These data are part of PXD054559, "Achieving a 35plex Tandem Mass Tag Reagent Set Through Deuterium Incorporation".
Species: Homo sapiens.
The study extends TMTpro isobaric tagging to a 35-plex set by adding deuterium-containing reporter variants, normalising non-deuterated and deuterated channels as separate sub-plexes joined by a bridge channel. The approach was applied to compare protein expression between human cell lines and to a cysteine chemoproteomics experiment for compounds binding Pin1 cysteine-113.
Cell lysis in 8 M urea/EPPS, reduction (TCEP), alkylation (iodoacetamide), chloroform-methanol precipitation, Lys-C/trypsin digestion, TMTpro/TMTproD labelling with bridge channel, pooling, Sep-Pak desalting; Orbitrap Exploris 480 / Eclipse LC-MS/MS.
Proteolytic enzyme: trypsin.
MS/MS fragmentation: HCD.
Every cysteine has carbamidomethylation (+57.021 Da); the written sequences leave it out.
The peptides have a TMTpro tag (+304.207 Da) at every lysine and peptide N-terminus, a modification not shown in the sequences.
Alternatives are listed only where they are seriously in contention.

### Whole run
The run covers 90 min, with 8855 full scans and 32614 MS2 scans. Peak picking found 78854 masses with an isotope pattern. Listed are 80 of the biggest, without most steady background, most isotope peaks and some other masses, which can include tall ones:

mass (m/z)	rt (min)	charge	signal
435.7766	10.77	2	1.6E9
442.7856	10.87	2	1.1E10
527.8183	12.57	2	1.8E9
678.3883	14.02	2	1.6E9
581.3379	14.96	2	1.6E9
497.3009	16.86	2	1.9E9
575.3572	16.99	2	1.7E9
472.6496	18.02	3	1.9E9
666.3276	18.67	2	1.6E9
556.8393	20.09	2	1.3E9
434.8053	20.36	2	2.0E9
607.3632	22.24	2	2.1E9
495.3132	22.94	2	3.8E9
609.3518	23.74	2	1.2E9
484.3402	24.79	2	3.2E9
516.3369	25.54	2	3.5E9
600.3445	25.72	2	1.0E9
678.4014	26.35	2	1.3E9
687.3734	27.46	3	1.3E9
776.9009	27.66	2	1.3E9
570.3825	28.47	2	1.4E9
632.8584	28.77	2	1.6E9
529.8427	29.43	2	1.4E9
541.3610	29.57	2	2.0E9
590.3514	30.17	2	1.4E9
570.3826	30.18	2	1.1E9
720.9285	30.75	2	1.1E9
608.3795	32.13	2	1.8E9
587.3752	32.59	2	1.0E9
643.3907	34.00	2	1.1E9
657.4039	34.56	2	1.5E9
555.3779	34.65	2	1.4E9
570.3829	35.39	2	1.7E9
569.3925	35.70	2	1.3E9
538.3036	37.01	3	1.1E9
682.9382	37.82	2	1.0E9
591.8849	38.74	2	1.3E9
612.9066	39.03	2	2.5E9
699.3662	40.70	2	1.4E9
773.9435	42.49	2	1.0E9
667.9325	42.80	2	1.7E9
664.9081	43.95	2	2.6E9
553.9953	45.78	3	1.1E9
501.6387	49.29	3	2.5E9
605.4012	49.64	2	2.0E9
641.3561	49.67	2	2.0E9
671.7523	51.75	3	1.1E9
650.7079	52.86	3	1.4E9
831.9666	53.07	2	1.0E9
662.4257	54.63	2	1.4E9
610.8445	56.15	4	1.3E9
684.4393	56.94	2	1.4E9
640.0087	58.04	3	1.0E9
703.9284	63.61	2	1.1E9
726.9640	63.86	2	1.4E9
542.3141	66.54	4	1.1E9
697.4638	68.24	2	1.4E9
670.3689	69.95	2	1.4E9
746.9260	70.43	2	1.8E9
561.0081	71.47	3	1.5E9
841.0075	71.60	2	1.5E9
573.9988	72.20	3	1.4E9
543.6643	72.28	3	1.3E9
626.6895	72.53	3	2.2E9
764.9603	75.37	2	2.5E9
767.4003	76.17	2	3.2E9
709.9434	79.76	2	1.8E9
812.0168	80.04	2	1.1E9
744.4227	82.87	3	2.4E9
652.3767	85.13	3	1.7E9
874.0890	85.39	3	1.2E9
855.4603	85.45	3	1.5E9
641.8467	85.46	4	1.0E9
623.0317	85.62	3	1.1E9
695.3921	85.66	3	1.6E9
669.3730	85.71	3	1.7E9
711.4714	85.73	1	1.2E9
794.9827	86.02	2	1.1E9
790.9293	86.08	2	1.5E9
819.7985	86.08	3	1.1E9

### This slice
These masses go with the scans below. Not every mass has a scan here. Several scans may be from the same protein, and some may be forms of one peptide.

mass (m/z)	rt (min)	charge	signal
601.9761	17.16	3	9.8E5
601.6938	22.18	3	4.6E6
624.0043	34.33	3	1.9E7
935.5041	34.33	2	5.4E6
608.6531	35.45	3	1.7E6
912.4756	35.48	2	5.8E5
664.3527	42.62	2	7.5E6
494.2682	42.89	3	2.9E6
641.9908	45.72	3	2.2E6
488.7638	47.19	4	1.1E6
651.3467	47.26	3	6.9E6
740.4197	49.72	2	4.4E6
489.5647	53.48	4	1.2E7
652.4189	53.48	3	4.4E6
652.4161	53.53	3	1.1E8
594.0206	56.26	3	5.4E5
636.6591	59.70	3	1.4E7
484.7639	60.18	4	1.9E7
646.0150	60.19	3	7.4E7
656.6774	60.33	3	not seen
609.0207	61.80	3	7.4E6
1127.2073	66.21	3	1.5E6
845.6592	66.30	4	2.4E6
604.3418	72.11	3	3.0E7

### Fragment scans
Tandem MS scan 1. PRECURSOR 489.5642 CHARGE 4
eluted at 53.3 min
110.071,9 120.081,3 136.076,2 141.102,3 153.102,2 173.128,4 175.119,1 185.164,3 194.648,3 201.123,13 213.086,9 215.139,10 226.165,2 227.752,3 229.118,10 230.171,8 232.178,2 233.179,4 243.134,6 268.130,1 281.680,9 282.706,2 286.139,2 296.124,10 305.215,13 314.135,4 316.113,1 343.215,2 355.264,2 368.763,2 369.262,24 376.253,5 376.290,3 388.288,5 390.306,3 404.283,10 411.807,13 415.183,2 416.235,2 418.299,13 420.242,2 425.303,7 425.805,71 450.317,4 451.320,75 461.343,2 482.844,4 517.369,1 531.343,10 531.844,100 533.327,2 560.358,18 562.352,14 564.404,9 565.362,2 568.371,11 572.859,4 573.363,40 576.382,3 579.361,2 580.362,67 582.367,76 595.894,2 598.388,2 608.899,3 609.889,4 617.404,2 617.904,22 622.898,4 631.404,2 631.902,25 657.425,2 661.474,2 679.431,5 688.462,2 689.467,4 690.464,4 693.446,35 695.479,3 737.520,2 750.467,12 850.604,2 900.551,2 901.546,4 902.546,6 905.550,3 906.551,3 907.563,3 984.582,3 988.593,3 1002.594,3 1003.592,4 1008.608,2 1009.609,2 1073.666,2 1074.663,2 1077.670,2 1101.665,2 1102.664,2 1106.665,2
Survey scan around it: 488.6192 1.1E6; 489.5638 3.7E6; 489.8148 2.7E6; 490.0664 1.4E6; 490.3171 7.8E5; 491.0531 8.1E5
Best match: KIPDTVLEK (0.99)
Interpreted peaks:
- b4^2, 531.844
- b5^2, 582.367
- y1, 451.320
- b2^2, 425.805
- y2, 580.362
- b5-18^2, 573.363
- y3, 693.446
- b6^2, 631.902
- b1^2, 369.262
- y2-18, 562.352
- internal TV, 201.123
- whole tag, 305.215
- internal LE-28, 215.139
- internal PDT-18, 296.124
- internal PD, 213.086
- y2-18^2, 281.680
- internal LE, 243.134
- b6-18^2, 622.898
- internal PDT, 314.135
- internal TV-28, 173.128
- y1^2, 226.165
- b1, 737.520
- b2, 850.604

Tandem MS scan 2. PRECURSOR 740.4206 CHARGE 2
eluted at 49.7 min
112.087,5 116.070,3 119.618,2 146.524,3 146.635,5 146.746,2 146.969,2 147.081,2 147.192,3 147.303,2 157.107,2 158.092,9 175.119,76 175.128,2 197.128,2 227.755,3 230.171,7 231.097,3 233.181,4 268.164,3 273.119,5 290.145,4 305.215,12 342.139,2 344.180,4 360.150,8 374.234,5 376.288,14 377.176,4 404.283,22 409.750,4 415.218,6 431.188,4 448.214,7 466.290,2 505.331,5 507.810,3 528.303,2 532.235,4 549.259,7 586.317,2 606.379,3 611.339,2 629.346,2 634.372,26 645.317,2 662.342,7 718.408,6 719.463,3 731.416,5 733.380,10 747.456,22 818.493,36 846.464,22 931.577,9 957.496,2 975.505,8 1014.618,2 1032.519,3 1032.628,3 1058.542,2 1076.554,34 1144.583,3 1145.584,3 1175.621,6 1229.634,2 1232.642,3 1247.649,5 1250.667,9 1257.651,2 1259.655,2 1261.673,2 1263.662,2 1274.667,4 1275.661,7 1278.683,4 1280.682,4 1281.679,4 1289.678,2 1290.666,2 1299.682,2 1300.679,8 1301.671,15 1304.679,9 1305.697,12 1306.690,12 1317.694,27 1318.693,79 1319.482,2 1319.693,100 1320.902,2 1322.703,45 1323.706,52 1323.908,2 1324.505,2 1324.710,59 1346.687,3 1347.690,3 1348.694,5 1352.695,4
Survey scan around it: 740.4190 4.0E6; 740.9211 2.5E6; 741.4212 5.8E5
Best match: VTELALTASDR (0.99)
Interpreted peaks:
- y1, 175.119
- b5, 818.493
- y10, 1076.554
- b3, 634.372
- b1, 404.283
- y8, 846.464
- b4, 747.456
- a1, 376.288
- whole tag, 305.215
- y7, 733.380
- b6, 931.577
- y1-17, 158.092
- y9, 975.505
- y3-17, 360.150
- y4, 448.214
- y5, 549.259
- y6, 662.342
- y8-17^2, 415.218
- prec-18^2, 731.416
- b2, 505.331
- Imm-R-17, 112.087
- y2-17, 273.119
- internal TEL, 344.180
- y3, 377.176
- y2, 290.145
- y4-17, 431.188
- y5-17, 532.235
- a4, 719.463
- a3, 606.379
- b7, 1032.628
- b7-18, 1014.618
- y10-18, 1058.542
- y9-18, 957.496
- y1-18, 157.107
- y6-17, 645.317

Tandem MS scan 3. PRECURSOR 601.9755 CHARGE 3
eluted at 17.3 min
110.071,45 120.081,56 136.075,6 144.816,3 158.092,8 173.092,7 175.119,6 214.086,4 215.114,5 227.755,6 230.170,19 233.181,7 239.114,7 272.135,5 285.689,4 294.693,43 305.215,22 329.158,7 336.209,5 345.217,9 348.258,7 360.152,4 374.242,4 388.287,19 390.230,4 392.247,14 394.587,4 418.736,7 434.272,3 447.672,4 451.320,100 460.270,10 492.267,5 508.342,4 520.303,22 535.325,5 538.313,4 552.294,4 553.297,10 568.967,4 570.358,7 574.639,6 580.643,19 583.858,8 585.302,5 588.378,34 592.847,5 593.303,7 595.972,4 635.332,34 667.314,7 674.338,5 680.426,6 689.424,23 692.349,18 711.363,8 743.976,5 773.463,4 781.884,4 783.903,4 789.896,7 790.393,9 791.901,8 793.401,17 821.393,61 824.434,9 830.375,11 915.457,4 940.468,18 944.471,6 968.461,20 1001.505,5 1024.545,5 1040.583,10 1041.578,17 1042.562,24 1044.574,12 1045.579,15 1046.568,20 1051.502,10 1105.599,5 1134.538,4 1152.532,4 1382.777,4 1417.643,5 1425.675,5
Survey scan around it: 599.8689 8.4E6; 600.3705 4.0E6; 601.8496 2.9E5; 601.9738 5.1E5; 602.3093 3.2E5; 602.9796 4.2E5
Best match: SQN[Deamidated]GEFM[Oxidation]THK (0.99)
Interpreted peaks:
- y1, 451.320
- b5, 821.393
- Imm-F, 120.081
- Imm-H, 110.071
- y2^2, 294.693
- y2, 588.378
- b3, 635.332
- y3, 689.424
- whole tag, 305.215
- b2, 520.303
- b6, 968.461
- prec-64^3, 580.643
- a6, 940.468
- b4, 692.349
- a5, 793.401
- b1, 392.247
- y7-64^2, 553.297
- b7-64, 1051.502
- y5-64^2, 460.270
- y3^2, 345.217
- y4^2, 418.736
- internal TH, 239.114
- y7^2, 585.302
- b4-18, 674.338
- y5^2, 492.267
- y3-18^2, 336.209
- y7-64, 1105.599
- prec-18^3, 595.972

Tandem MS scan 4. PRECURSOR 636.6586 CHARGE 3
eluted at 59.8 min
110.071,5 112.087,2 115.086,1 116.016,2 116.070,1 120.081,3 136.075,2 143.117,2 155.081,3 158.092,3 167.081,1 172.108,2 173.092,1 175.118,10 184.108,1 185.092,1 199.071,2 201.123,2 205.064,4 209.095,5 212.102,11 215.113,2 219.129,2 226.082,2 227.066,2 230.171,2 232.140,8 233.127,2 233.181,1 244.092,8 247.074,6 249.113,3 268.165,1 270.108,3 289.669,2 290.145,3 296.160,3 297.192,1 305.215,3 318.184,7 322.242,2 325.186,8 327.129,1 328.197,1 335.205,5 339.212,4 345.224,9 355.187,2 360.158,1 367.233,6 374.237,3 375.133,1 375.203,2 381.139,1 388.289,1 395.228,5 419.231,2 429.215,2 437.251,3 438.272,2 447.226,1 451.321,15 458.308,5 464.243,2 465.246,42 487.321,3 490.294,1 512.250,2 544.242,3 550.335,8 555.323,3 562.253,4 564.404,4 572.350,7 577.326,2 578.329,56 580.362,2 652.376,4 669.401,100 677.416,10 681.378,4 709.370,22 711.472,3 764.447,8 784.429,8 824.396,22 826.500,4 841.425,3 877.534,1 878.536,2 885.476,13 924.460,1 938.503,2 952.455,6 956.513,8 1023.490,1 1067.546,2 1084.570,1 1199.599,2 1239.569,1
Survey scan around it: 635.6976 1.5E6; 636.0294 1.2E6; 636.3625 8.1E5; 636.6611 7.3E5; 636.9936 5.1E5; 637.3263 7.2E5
Best match: CLMDQATDPNILGR (0.99)
Interpreted peaks:
- y6, 669.401
- b2, 578.329
- b1, 465.246
- b4, 824.396
- b3, 709.370
- y8, 885.476
- internal PN, 212.102
- y1, 175.118
- y3, 345.224
- y2, 232.140
- a2, 550.335
- internal DQ, 244.092
- y9, 956.513
- y7, 784.429
- internal PNI, 325.186
- y5, 572.350
- internal MD, 247.074
- b5, 952.455
- y6^2, 335.205
- y4, 458.308
- y6-17, 652.376
- a3, 681.378
- whole tag, 305.215
- a1, 437.251
- y1-17, 158.092
- y5-17, 555.323
- internal AT-18, 155.081
- y10-17, 1067.546
- y9-18, 938.503
- y2-17, 215.113
- y11, 1199.599
- Imm-R-17, 112.087
- internal PNIL, 438.272
- internal LMD, 360.158
- b6, 1023.490
- y10, 1084.570
- a5, 924.460
- internal PN-28, 184.108
- internal MDQ, 375.133
- b8, 1239.569
- y3-17, 328.197
- internal DPN, 327.129
- internal AT, 173.092

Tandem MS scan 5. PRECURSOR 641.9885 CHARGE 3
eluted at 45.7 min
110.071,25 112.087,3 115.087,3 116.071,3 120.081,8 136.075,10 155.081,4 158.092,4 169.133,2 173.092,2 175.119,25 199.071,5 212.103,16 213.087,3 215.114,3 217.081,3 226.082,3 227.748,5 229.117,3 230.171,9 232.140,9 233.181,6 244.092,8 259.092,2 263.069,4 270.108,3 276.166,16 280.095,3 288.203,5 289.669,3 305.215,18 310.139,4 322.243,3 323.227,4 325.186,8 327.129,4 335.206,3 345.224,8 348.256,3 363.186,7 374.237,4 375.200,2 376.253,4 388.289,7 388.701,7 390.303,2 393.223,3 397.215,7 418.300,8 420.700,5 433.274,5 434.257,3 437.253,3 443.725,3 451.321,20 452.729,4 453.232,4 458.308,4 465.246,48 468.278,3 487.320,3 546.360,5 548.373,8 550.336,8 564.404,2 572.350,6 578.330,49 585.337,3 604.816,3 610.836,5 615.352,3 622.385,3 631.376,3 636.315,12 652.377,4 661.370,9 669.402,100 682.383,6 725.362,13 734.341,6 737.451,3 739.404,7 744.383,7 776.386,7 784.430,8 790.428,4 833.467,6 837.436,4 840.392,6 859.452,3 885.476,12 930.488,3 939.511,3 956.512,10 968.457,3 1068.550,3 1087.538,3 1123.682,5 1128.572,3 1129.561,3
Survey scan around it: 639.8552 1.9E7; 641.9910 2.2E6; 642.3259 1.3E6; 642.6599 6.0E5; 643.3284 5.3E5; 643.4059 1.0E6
Compared with scan 4, this peptide measures about 15.99 Da heavier. The peaks in common include scan 4's y3, y4, y5, y6, y6^2, y7, y8 and y9. Moved by the same mass: that scan's b3 to 725.362, b4 to 840.392, b5 to 968.457.
Best match: CLM[Oxidation]DQATDPNILGR (0.99)
Interpreted peaks:
- y6, 669.402
- b2, 578.330
- b1, 465.246
- y1, 175.119
- whole tag, 305.215
- internal PN, 212.103
- b3, 725.362
- prec-17^3, 636.315
- y8, 885.476
- y9, 956.512
- y2, 232.140
- internal PNI, 325.186
- y3, 345.224
- y7, 784.430
- a2, 550.336
- internal DQ, 244.092
- y5, 572.350
- b4, 840.392
- internal TD-18, 199.071
- internal AT-18, 155.081
- y4, 458.308
- y6-17, 652.377
- y1-17, 158.092
- internal M[Oxidation]D, 263.069
- internal DPN, 327.129
- y6^2, 335.206
- internal DP, 213.087
- y2-17, 215.114
- a1, 437.253
- Imm-R-17, 112.087
- b5, 968.457
- internal TD, 217.081
- internal AT, 173.092

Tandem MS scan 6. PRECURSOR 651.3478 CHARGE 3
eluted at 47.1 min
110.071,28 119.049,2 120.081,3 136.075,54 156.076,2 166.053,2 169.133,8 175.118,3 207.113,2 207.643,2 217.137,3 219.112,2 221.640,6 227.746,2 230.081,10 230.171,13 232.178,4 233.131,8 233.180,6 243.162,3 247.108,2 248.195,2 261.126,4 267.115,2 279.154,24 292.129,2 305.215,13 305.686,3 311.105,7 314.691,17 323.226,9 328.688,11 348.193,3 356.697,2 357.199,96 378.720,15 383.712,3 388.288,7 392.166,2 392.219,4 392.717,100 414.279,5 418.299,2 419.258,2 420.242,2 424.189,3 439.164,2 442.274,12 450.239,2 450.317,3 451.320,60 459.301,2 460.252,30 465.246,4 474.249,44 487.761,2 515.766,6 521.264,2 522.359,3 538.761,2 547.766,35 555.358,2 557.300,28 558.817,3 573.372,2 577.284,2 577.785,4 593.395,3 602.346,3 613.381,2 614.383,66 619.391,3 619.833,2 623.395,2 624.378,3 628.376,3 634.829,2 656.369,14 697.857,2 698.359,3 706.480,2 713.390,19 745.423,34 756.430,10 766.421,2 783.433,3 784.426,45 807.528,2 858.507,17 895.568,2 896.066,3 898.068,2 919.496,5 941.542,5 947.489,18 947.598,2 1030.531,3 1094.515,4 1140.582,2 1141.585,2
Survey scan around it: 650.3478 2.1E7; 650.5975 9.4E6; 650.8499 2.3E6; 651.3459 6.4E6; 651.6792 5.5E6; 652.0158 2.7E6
Best match: HDVGAYM[Oxidation]LMYK (0.99)
Interpreted peaks:
- b5^2, 392.717
- b4^2, 357.199
- y2, 614.383
- y1, 451.320
- Imm-Y, 136.075
- b5, 784.426
- b6^2, 474.249
- b7^2, 547.766
- y3, 745.423
- Imm-H, 110.071
- b2, 557.300
- b2^2, 279.154
- b4, 713.390
- b6, 947.489
- y4, 858.507
- b3, 656.369
- whole tag, 305.215
- b1, 442.274
- b3^2, 328.688
- a5, 756.430
- internal M[Oxidation]L-28, 233.131
- internal YM[Oxidation], 311.105
- b1^2, 221.640
- a6, 919.496
- a1, 414.279
- y5-64, 941.542
- internal M[Oxidation]L, 261.126
- b6-18^2, 465.246
- a3, 628.376
- b4-18^2, 348.193
- internal YM[Oxidation]L, 424.189
- b5-18^2, 383.712
- b7-64, 1030.531
- internal GAY, 292.129
- b5-18, 766.421
- internal GAYM[Oxidation], 439.164
- internal M[Oxidation]LM, 392.166
- b7-18^2, 538.761

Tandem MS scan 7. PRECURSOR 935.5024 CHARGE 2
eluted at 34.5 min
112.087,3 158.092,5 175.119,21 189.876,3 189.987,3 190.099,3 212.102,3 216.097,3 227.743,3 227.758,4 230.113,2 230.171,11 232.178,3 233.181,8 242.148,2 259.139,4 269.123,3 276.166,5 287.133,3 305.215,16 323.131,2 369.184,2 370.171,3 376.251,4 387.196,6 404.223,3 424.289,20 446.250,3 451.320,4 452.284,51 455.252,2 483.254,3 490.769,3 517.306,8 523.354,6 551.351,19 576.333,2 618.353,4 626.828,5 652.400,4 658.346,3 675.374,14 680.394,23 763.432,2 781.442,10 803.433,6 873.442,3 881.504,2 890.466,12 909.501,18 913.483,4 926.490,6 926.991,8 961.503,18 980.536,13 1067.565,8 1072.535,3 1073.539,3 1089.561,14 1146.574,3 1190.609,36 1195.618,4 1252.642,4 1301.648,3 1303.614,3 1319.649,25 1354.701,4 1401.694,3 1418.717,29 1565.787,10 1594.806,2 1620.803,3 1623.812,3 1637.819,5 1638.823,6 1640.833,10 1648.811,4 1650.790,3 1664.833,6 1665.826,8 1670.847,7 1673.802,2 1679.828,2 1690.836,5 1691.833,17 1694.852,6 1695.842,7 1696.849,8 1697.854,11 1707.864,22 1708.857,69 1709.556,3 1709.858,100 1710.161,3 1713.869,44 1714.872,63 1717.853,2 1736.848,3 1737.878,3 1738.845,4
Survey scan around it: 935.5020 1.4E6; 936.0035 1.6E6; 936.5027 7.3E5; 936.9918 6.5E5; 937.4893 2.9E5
Best match: FVETQASQGTLQTR (0.99)
Interpreted peaks:
- b1, 452.284
- y11, 1190.609
- y13, 1418.717
- y12, 1319.649
- b3, 680.394
- y1, 175.119
- a1, 424.289
- b2, 551.351
- y9, 961.503
- b5, 909.501
- whole tag, 305.215
- y6, 675.374
- y10, 1089.561
- b6, 980.536
- y8, 890.466
- b4, 781.442
- y4, 517.306
- b7, 1067.565
- prec-17^2, 926.991
- y7, 803.433
- y3-17, 387.196
- prec-18^2, 926.490
- a2, 523.354
- y1-17, 158.092
- y2, 276.166
- b9, 1252.642
- b8, 1195.618
- y2-17, 259.139
- y5, 618.353
- a3, 652.400
- y6-17, 658.346
- y10-17 iso1, 1073.539
- Imm-R-17, 112.087
- y10-17, 1072.535
- internal QAS-18, 269.123
- y12-18, 1301.648
- y3, 404.223
- internal QAS, 287.133
- internal TQ-18, 212.102
- y8-17, 873.442
- y13-17, 1401.694
- internal SQ, 216.097
- b4-18, 763.432
- internal LQ, 242.148
- a5, 881.504
- internal TQ, 230.113

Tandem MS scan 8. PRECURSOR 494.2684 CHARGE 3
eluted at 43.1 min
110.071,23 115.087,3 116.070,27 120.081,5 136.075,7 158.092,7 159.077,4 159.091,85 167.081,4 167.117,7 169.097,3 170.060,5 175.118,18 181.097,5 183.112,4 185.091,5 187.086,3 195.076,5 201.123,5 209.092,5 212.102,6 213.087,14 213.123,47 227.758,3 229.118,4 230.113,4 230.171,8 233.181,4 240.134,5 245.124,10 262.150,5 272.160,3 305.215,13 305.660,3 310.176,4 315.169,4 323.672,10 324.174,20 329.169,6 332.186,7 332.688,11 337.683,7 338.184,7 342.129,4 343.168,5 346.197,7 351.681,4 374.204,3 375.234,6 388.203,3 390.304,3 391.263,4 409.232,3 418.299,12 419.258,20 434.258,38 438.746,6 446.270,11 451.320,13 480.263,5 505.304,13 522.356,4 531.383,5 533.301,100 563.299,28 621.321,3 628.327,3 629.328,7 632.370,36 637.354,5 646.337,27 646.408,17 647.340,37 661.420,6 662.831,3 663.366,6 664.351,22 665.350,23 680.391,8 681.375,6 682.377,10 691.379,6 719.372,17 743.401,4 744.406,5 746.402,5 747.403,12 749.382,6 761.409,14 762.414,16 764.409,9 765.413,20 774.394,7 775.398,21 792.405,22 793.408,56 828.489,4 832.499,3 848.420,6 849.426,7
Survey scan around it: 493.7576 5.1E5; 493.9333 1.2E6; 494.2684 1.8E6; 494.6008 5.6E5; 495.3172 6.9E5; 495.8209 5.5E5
Best match: NNWEVSALSR with an M+1 precursor (0.99)
Interpreted peaks:
- b2, 533.301
- Imm-W, 159.091
- y6, 632.370
- b1, 419.258
- y1, 175.118
- b3, 719.372
- y7 iso1, 762.414
- y7, 761.409
- whole tag, 305.215
- a2, 505.304
- y4, 446.270
- y2-17, 245.124
- y1-17, 158.092
- b4 iso1, 849.426
- b4, 848.420
- a3, 691.379
- y3, 375.234
- y2, 262.150
- y7-18 iso1, 744.406
- y7-18, 743.401
- a1, 391.263
- internal SAL, 272.160

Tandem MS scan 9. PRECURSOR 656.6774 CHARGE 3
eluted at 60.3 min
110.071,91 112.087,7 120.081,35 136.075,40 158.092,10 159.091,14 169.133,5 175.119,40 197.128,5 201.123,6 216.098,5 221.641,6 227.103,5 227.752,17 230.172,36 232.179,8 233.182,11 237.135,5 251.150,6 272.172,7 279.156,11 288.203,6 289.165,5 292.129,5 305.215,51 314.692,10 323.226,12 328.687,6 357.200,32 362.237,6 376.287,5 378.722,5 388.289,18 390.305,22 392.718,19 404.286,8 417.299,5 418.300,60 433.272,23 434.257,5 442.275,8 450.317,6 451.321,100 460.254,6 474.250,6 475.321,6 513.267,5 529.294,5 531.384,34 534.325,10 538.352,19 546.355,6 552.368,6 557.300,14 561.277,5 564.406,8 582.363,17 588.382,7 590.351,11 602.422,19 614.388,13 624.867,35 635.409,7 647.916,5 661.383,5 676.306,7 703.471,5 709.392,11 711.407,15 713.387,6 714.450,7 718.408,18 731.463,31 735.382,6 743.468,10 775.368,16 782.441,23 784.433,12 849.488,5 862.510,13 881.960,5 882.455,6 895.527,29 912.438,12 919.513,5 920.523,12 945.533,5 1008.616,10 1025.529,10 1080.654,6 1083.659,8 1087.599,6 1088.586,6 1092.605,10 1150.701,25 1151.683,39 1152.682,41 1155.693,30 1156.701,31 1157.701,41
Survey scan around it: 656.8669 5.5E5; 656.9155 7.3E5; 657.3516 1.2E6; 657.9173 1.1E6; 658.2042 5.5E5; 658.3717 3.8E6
Compared with scan 6, this peptide measures about 15.99 Da heavier. The peaks in common include scan 6's b3^2, b4, b4^2, b5, b5^2, b6^2, y1 and y2.
Best match: HDVGAYM[Oxidation]LM[Oxidation]YK (0.99)
Interpreted peaks:
- y1, 451.321
- Imm-H, 110.071
- whole tag, 305.215
- Imm-Y, 136.075
- b4^2, 357.200
- b5^2, 392.718
- b2, 557.300
- y2, 614.388
- b5, 784.433
- b2^2, 279.156
- b1, 442.275
- b6^2, 474.250
- b3^2, 328.687
- b4, 713.387
- b1^2, 221.641
- internal GAY, 292.129

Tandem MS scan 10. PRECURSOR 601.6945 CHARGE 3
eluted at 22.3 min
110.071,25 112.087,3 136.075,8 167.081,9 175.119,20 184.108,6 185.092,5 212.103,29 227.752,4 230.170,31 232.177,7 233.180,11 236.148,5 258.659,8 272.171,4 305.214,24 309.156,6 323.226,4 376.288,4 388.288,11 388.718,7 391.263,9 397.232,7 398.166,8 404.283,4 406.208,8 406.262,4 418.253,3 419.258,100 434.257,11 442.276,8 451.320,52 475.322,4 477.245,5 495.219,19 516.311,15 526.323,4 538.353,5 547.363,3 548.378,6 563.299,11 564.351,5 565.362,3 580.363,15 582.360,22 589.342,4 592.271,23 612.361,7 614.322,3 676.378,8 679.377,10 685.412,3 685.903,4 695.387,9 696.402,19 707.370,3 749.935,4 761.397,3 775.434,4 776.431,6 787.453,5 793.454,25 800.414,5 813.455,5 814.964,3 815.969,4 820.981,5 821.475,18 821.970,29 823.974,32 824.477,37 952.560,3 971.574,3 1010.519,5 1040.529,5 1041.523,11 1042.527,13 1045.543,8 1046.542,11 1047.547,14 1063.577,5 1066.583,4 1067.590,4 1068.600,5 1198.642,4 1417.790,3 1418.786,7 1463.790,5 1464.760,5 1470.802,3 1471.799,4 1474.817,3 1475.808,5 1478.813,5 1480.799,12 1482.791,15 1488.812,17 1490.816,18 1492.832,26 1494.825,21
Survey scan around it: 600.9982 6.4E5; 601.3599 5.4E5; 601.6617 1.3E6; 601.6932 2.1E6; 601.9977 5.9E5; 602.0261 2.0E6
Best match: EEIKDEK (0.85)
Interpreted peaks:
- y1, 451.320
- whole tag, 305.214
- y2, 580.363
- b1, 434.257
- b2, 563.299
- y3, 695.387
- b3, 676.378
- b5^2, 612.361
- y4^2, 564.351
- a1, 406.262
- y6^2, 685.412

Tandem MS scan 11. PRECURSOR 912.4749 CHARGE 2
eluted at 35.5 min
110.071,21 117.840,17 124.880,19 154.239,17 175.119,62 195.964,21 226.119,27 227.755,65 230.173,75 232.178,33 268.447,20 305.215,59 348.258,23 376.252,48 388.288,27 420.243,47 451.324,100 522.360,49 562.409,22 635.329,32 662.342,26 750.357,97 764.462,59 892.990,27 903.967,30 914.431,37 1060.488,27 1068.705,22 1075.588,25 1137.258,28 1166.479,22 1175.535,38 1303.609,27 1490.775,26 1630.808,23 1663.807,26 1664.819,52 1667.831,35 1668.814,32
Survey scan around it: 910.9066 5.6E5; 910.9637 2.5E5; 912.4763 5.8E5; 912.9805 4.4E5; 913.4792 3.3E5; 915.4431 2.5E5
Best match: DTNDYFNQAK (0.99)
Interpreted peaks:
- y1, 451.324
- b4, 750.357
- whole tag, 305.215
- y4, 764.462
- y2, 522.360
- b1, 420.243
- b3, 635.329
- prec-17^2, 903.967
- b6, 1060.488

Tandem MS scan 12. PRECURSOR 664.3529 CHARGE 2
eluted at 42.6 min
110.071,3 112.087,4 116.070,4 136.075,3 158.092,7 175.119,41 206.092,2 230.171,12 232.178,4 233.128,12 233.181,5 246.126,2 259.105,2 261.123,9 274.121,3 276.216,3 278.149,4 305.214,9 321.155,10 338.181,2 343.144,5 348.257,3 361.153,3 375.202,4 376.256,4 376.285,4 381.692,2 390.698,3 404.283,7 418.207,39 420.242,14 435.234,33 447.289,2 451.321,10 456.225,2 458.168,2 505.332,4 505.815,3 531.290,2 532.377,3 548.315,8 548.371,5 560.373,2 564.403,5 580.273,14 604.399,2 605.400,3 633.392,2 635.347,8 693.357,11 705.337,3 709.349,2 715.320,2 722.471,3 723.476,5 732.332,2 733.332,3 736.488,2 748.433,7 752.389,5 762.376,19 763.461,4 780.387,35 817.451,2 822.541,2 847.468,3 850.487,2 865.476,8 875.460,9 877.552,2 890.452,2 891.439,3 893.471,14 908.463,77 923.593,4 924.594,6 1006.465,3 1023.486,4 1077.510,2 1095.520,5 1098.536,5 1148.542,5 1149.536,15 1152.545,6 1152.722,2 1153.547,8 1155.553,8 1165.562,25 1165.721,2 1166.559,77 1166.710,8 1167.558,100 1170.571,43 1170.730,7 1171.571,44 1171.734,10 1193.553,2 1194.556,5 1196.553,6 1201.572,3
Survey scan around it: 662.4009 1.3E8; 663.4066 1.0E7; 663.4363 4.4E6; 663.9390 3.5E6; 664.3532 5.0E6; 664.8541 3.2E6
Best match: DCLSIPYR (0.99)
Interpreted peaks:
- y7, 908.463
- y1, 175.119
- y3-17, 418.207
- b4, 780.387
- y3, 435.234
- b4-18, 762.376
- b5, 893.471
- b1, 420.242
- b2, 580.273
- b3, 693.357
- y2-17, 321.155
- whole tag, 305.214
- b5-18, 875.460
- a5, 865.476
- y4, 548.315
- y5, 635.347
- y6, 748.433
- y1-17, 158.092
- internal CLS-18, 343.144
- a4, 752.389
- Imm-R-17, 112.087
- internal CLS, 361.153
- Imm-Y, 136.075
- y7-17, 891.439
- y4-17, 531.290
- y2, 338.181
- y7-18, 890.452

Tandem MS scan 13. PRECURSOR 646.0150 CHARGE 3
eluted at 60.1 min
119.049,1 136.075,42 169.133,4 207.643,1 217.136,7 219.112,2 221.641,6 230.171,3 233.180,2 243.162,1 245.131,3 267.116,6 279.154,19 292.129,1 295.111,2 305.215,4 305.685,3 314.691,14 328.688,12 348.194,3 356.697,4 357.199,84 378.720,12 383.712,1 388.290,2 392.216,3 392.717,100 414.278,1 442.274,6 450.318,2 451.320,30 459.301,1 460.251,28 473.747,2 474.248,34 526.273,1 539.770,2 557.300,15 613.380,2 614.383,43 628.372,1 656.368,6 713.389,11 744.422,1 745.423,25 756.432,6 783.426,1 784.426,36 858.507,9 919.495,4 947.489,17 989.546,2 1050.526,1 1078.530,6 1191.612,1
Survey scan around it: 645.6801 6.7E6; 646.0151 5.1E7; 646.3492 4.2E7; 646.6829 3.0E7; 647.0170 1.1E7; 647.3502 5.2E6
Compared with scan 6, the neutral mass is about 16.00 Da lighter. The peaks in common include scan 6's b5, b5^2, b6, b6^2, y1, y2, y3 and y4. Moved by the same mass, divided by the ion's charge: scan 6's b7^2 to 539.770.
Best match: HDVGAYMLMYK (0.99)
Interpreted peaks:
- b5^2, 392.717
- b4^2, 357.199
- y2, 614.383
- Imm-Y, 136.075
- b5, 784.426
- b6^2, 474.248
- y1, 451.320
- y3, 745.423
- b2^2, 279.154
- b6, 947.489
- b2, 557.300
- b3^2, 328.688
- b4, 713.389
- y4, 858.507
- internal ML-28, 217.136
- b3, 656.368
- b7, 1078.530
- b1^2, 221.641
- internal YM-28, 267.116
- a5, 756.432
- b1, 442.274
- a6, 919.495
- whole tag, 305.215
- internal ML, 245.131
- b4-18^2, 348.194
- b7^2, 539.770
- internal YM, 295.111
- y5, 989.546
- b5-18^2, 383.712
- a1, 414.278
- internal GAY, 292.129
- a3, 628.372
- b8, 1191.612

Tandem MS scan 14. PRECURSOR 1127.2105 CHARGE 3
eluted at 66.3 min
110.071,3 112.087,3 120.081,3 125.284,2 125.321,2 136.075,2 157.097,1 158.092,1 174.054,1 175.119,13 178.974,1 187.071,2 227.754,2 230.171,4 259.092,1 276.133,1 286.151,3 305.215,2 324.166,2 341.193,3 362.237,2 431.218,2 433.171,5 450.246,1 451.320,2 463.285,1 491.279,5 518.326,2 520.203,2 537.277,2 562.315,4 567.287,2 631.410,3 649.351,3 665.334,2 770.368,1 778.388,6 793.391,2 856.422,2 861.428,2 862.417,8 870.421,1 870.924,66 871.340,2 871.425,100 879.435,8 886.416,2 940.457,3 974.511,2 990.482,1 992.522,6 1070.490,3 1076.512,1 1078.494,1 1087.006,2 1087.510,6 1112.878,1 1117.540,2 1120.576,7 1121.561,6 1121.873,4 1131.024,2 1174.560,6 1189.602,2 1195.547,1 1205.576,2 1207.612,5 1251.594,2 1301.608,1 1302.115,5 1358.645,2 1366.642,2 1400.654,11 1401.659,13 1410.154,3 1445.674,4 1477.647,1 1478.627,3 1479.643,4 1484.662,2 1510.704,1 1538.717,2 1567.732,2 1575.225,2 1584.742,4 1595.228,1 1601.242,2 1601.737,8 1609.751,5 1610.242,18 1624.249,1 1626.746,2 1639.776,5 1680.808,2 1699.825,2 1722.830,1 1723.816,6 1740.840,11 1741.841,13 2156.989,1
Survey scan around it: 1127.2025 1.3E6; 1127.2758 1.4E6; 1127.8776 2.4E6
Best match: GEASETLQSPGYDPSRPESFFQQSFQR (0.99)
Interpreted peaks:
- y14^2 iso1, 871.425
- y14^2, 870.924
- y11 iso1, 1401.659
- y14 iso1, 1741.841
- y1, 175.119
- y11, 1400.654
- y14, 1740.840
- b6, 879.435
- y14-17^2, 862.417
- b8, 1120.576
- b5, 778.388
- y14-17, 1723.816
- b7, 992.522
- y9, 1174.560
- b2, 491.279
- b9, 1207.612
- b13, 1639.776
- internal PGYD, 433.171
- b3, 562.315
- internal PSR, 341.193
- b4, 649.351
- Imm-F, 120.081
- y7, 940.457
- Imm-R-17, 112.087
- y2-17, 286.151
- b6-18, 861.428
- b1, 362.237
- y18^2, 1087.006
- y4, 537.277
- b7-18, 974.511
- y5-18^2, 324.166
- b9-18, 1189.602
- internal PSRPE, 567.287
- y5, 665.334
- Imm-Y, 136.075
- whole tag, 305.215
- y6, 793.391
- y3, 450.246
- internal FQ, 276.133
- b16^2, 990.482
- y1-17, 158.092
- y22^2, 1301.608
- a2, 463.285
- y12-17^2, 770.368
- y18-17^2, 1078.494
- y14-18, 1722.830

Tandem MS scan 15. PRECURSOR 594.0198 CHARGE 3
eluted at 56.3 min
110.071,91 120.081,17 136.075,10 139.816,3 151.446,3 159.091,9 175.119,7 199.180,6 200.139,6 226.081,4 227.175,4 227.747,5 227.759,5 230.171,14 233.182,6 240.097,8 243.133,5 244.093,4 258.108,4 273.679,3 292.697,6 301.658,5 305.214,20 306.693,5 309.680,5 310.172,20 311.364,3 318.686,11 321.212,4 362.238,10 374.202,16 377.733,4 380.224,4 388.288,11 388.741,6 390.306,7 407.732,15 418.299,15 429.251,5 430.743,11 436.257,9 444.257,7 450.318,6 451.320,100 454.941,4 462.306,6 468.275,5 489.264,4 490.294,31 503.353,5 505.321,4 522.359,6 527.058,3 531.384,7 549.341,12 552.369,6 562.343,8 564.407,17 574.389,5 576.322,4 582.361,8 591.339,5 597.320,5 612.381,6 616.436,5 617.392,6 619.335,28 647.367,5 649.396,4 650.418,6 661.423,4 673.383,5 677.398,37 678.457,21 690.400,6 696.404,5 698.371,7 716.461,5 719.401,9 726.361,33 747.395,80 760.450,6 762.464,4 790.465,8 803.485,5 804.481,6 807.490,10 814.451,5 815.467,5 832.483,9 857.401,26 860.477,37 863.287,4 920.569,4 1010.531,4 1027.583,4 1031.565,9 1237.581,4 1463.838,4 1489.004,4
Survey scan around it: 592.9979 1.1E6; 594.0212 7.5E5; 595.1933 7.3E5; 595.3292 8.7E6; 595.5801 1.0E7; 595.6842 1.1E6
Best match: GQEQLLENIK (0.99)
Interpreted peaks:
- y1, 451.320
- b4, 747.395
- b5, 860.477
- b2, 490.294
- b3, 619.335
- y3, 678.457
- whole tag, 305.214
- y2, 564.407
- b1, 362.238
- y4, 807.490
- a5, 832.483
- a4, 719.401
- y4-17, 790.465
- a2, 462.306
- a3, 591.339
- y3-17, 661.423
- y5, 920.569

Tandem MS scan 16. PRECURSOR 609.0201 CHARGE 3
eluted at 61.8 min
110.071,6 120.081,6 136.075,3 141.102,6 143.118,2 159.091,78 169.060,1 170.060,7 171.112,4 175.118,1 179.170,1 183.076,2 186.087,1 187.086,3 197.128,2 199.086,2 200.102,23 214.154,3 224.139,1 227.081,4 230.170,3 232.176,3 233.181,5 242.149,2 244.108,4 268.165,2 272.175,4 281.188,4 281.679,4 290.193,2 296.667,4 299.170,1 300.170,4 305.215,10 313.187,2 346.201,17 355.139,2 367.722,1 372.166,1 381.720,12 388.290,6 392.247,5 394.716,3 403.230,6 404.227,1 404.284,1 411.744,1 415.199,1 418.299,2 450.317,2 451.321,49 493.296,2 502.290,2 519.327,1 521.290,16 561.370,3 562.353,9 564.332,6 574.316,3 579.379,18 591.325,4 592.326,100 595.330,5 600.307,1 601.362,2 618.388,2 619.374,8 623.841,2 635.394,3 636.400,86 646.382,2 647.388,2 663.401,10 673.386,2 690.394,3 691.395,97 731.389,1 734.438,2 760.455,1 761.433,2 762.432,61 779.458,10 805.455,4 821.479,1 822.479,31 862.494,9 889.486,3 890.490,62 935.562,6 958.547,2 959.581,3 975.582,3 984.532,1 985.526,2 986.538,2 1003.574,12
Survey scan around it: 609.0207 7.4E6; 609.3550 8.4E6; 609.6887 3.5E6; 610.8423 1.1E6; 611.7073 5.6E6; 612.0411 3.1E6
Best match: SEAVAQLWGQK (0.99)
Interpreted peaks:
- b3, 592.326
- b4, 691.395
- y3, 636.400
- Imm-W, 159.091
- b6, 890.490
- b5, 762.432
- y1, 451.321
- y4, 822.479
- internal AQ, 200.102
- y2, 579.379
- b2, 521.290
- b7, 1003.574
- a4, 663.401
- whole tag, 305.215
- y2-17, 562.353
- a6, 862.494
- y3-17, 619.374
- y4-17^2, 403.230
- a3, 564.332
- y5, 935.562
- b1, 392.247
- internal LW-28, 272.175
- internal LW, 300.170
- internal AV, 171.112
- internal WG, 244.108
- y4-17, 805.455
- y2-17^2, 281.679
- internal QL-28, 214.154
- y2-18, 561.370
- b3-18, 574.316
- a7, 975.582
- b4-18, 673.386
- a5, 734.438
- a2, 493.296
- internal AV-28, 143.118
- internal QL, 242.149
- y2^2, 290.193
- internal AQL, 313.187
- y3-18, 618.388
- internal VAQ, 299.170
- internal GQ, 186.087
- internal WGQ, 372.166
- y4^2, 411.744

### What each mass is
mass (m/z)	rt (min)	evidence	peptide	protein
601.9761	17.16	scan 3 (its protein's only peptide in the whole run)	SQN[Deamidated]GEFM[Oxidation]THK	CALD1 (rests on one peptide)
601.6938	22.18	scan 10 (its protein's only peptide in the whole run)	EEIKDEK	CALD1 (rests on one peptide)
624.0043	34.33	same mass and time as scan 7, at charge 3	FVETQASQGTLQTR	PRKDC
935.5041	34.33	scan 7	FVETQASQGTLQTR	PRKDC
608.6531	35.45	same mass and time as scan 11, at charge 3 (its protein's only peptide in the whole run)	DTNDYFNQAK	THADA (rests on one peptide)
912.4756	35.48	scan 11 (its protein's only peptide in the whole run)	DTNDYFNQAK	THADA (rests on one peptide)
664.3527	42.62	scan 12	DCLSIPYR	PRKDC
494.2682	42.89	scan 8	NNWEVSALSR with an M+1 precursor	PRKDC
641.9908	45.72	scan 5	CLM[Oxidation]DQATDPNILGR	PRKDC
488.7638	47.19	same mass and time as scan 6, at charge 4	HDVGAYM[Oxidation]LMYK	PRKDC
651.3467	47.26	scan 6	HDVGAYM[Oxidation]LMYK	PRKDC
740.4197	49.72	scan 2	VTELALTASDR	PRKDC
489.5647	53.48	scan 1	KIPDTVLEK	PRKDC
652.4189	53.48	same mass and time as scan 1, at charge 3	KIPDTVLEK	PRKDC
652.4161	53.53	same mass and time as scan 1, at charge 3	KIPDTVLEK	PRKDC
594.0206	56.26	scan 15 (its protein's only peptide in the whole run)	GQEQLLENIK	HSF1 (rests on one peptide)
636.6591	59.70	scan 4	CLMDQATDPNILGR	PRKDC
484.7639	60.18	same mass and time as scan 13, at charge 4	HDVGAYMLMYK	PRKDC
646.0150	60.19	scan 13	HDVGAYMLMYK	PRKDC
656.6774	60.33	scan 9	HDVGAYM[Oxidation]LM[Oxidation]YK	PRKDC
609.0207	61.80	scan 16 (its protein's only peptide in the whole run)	SEAVAQLWGQK	ELF3 (rests on one peptide)
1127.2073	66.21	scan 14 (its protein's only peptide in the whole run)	GEASETLQSPGYDPSRPESFFQQSFQR	PKMYT1 (rests on one peptide)
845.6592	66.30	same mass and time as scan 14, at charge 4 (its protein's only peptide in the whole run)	GEASETLQSPGYDPSRPESFFQQSFQR	PKMYT1 (rests on one peptide)
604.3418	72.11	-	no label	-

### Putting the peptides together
- Scans 1, 2, 4, 5, 6, 7, 8, 9, 12 and 13: 7 peptides of DNA-dependent protein kinase catalytic subunit (PRKDC, P78527). These scans cover residues 165-173, 811-820, 914-924, 2247-2254, 2606-2619, 3850-3860 and 4106-4119 of its 4128 residues.
- Scans 3 and 10: 2 peptides of Caldesmon (CALD1, Q05682). These scans cover residues 461-467 and 493-502 of its 793 residues.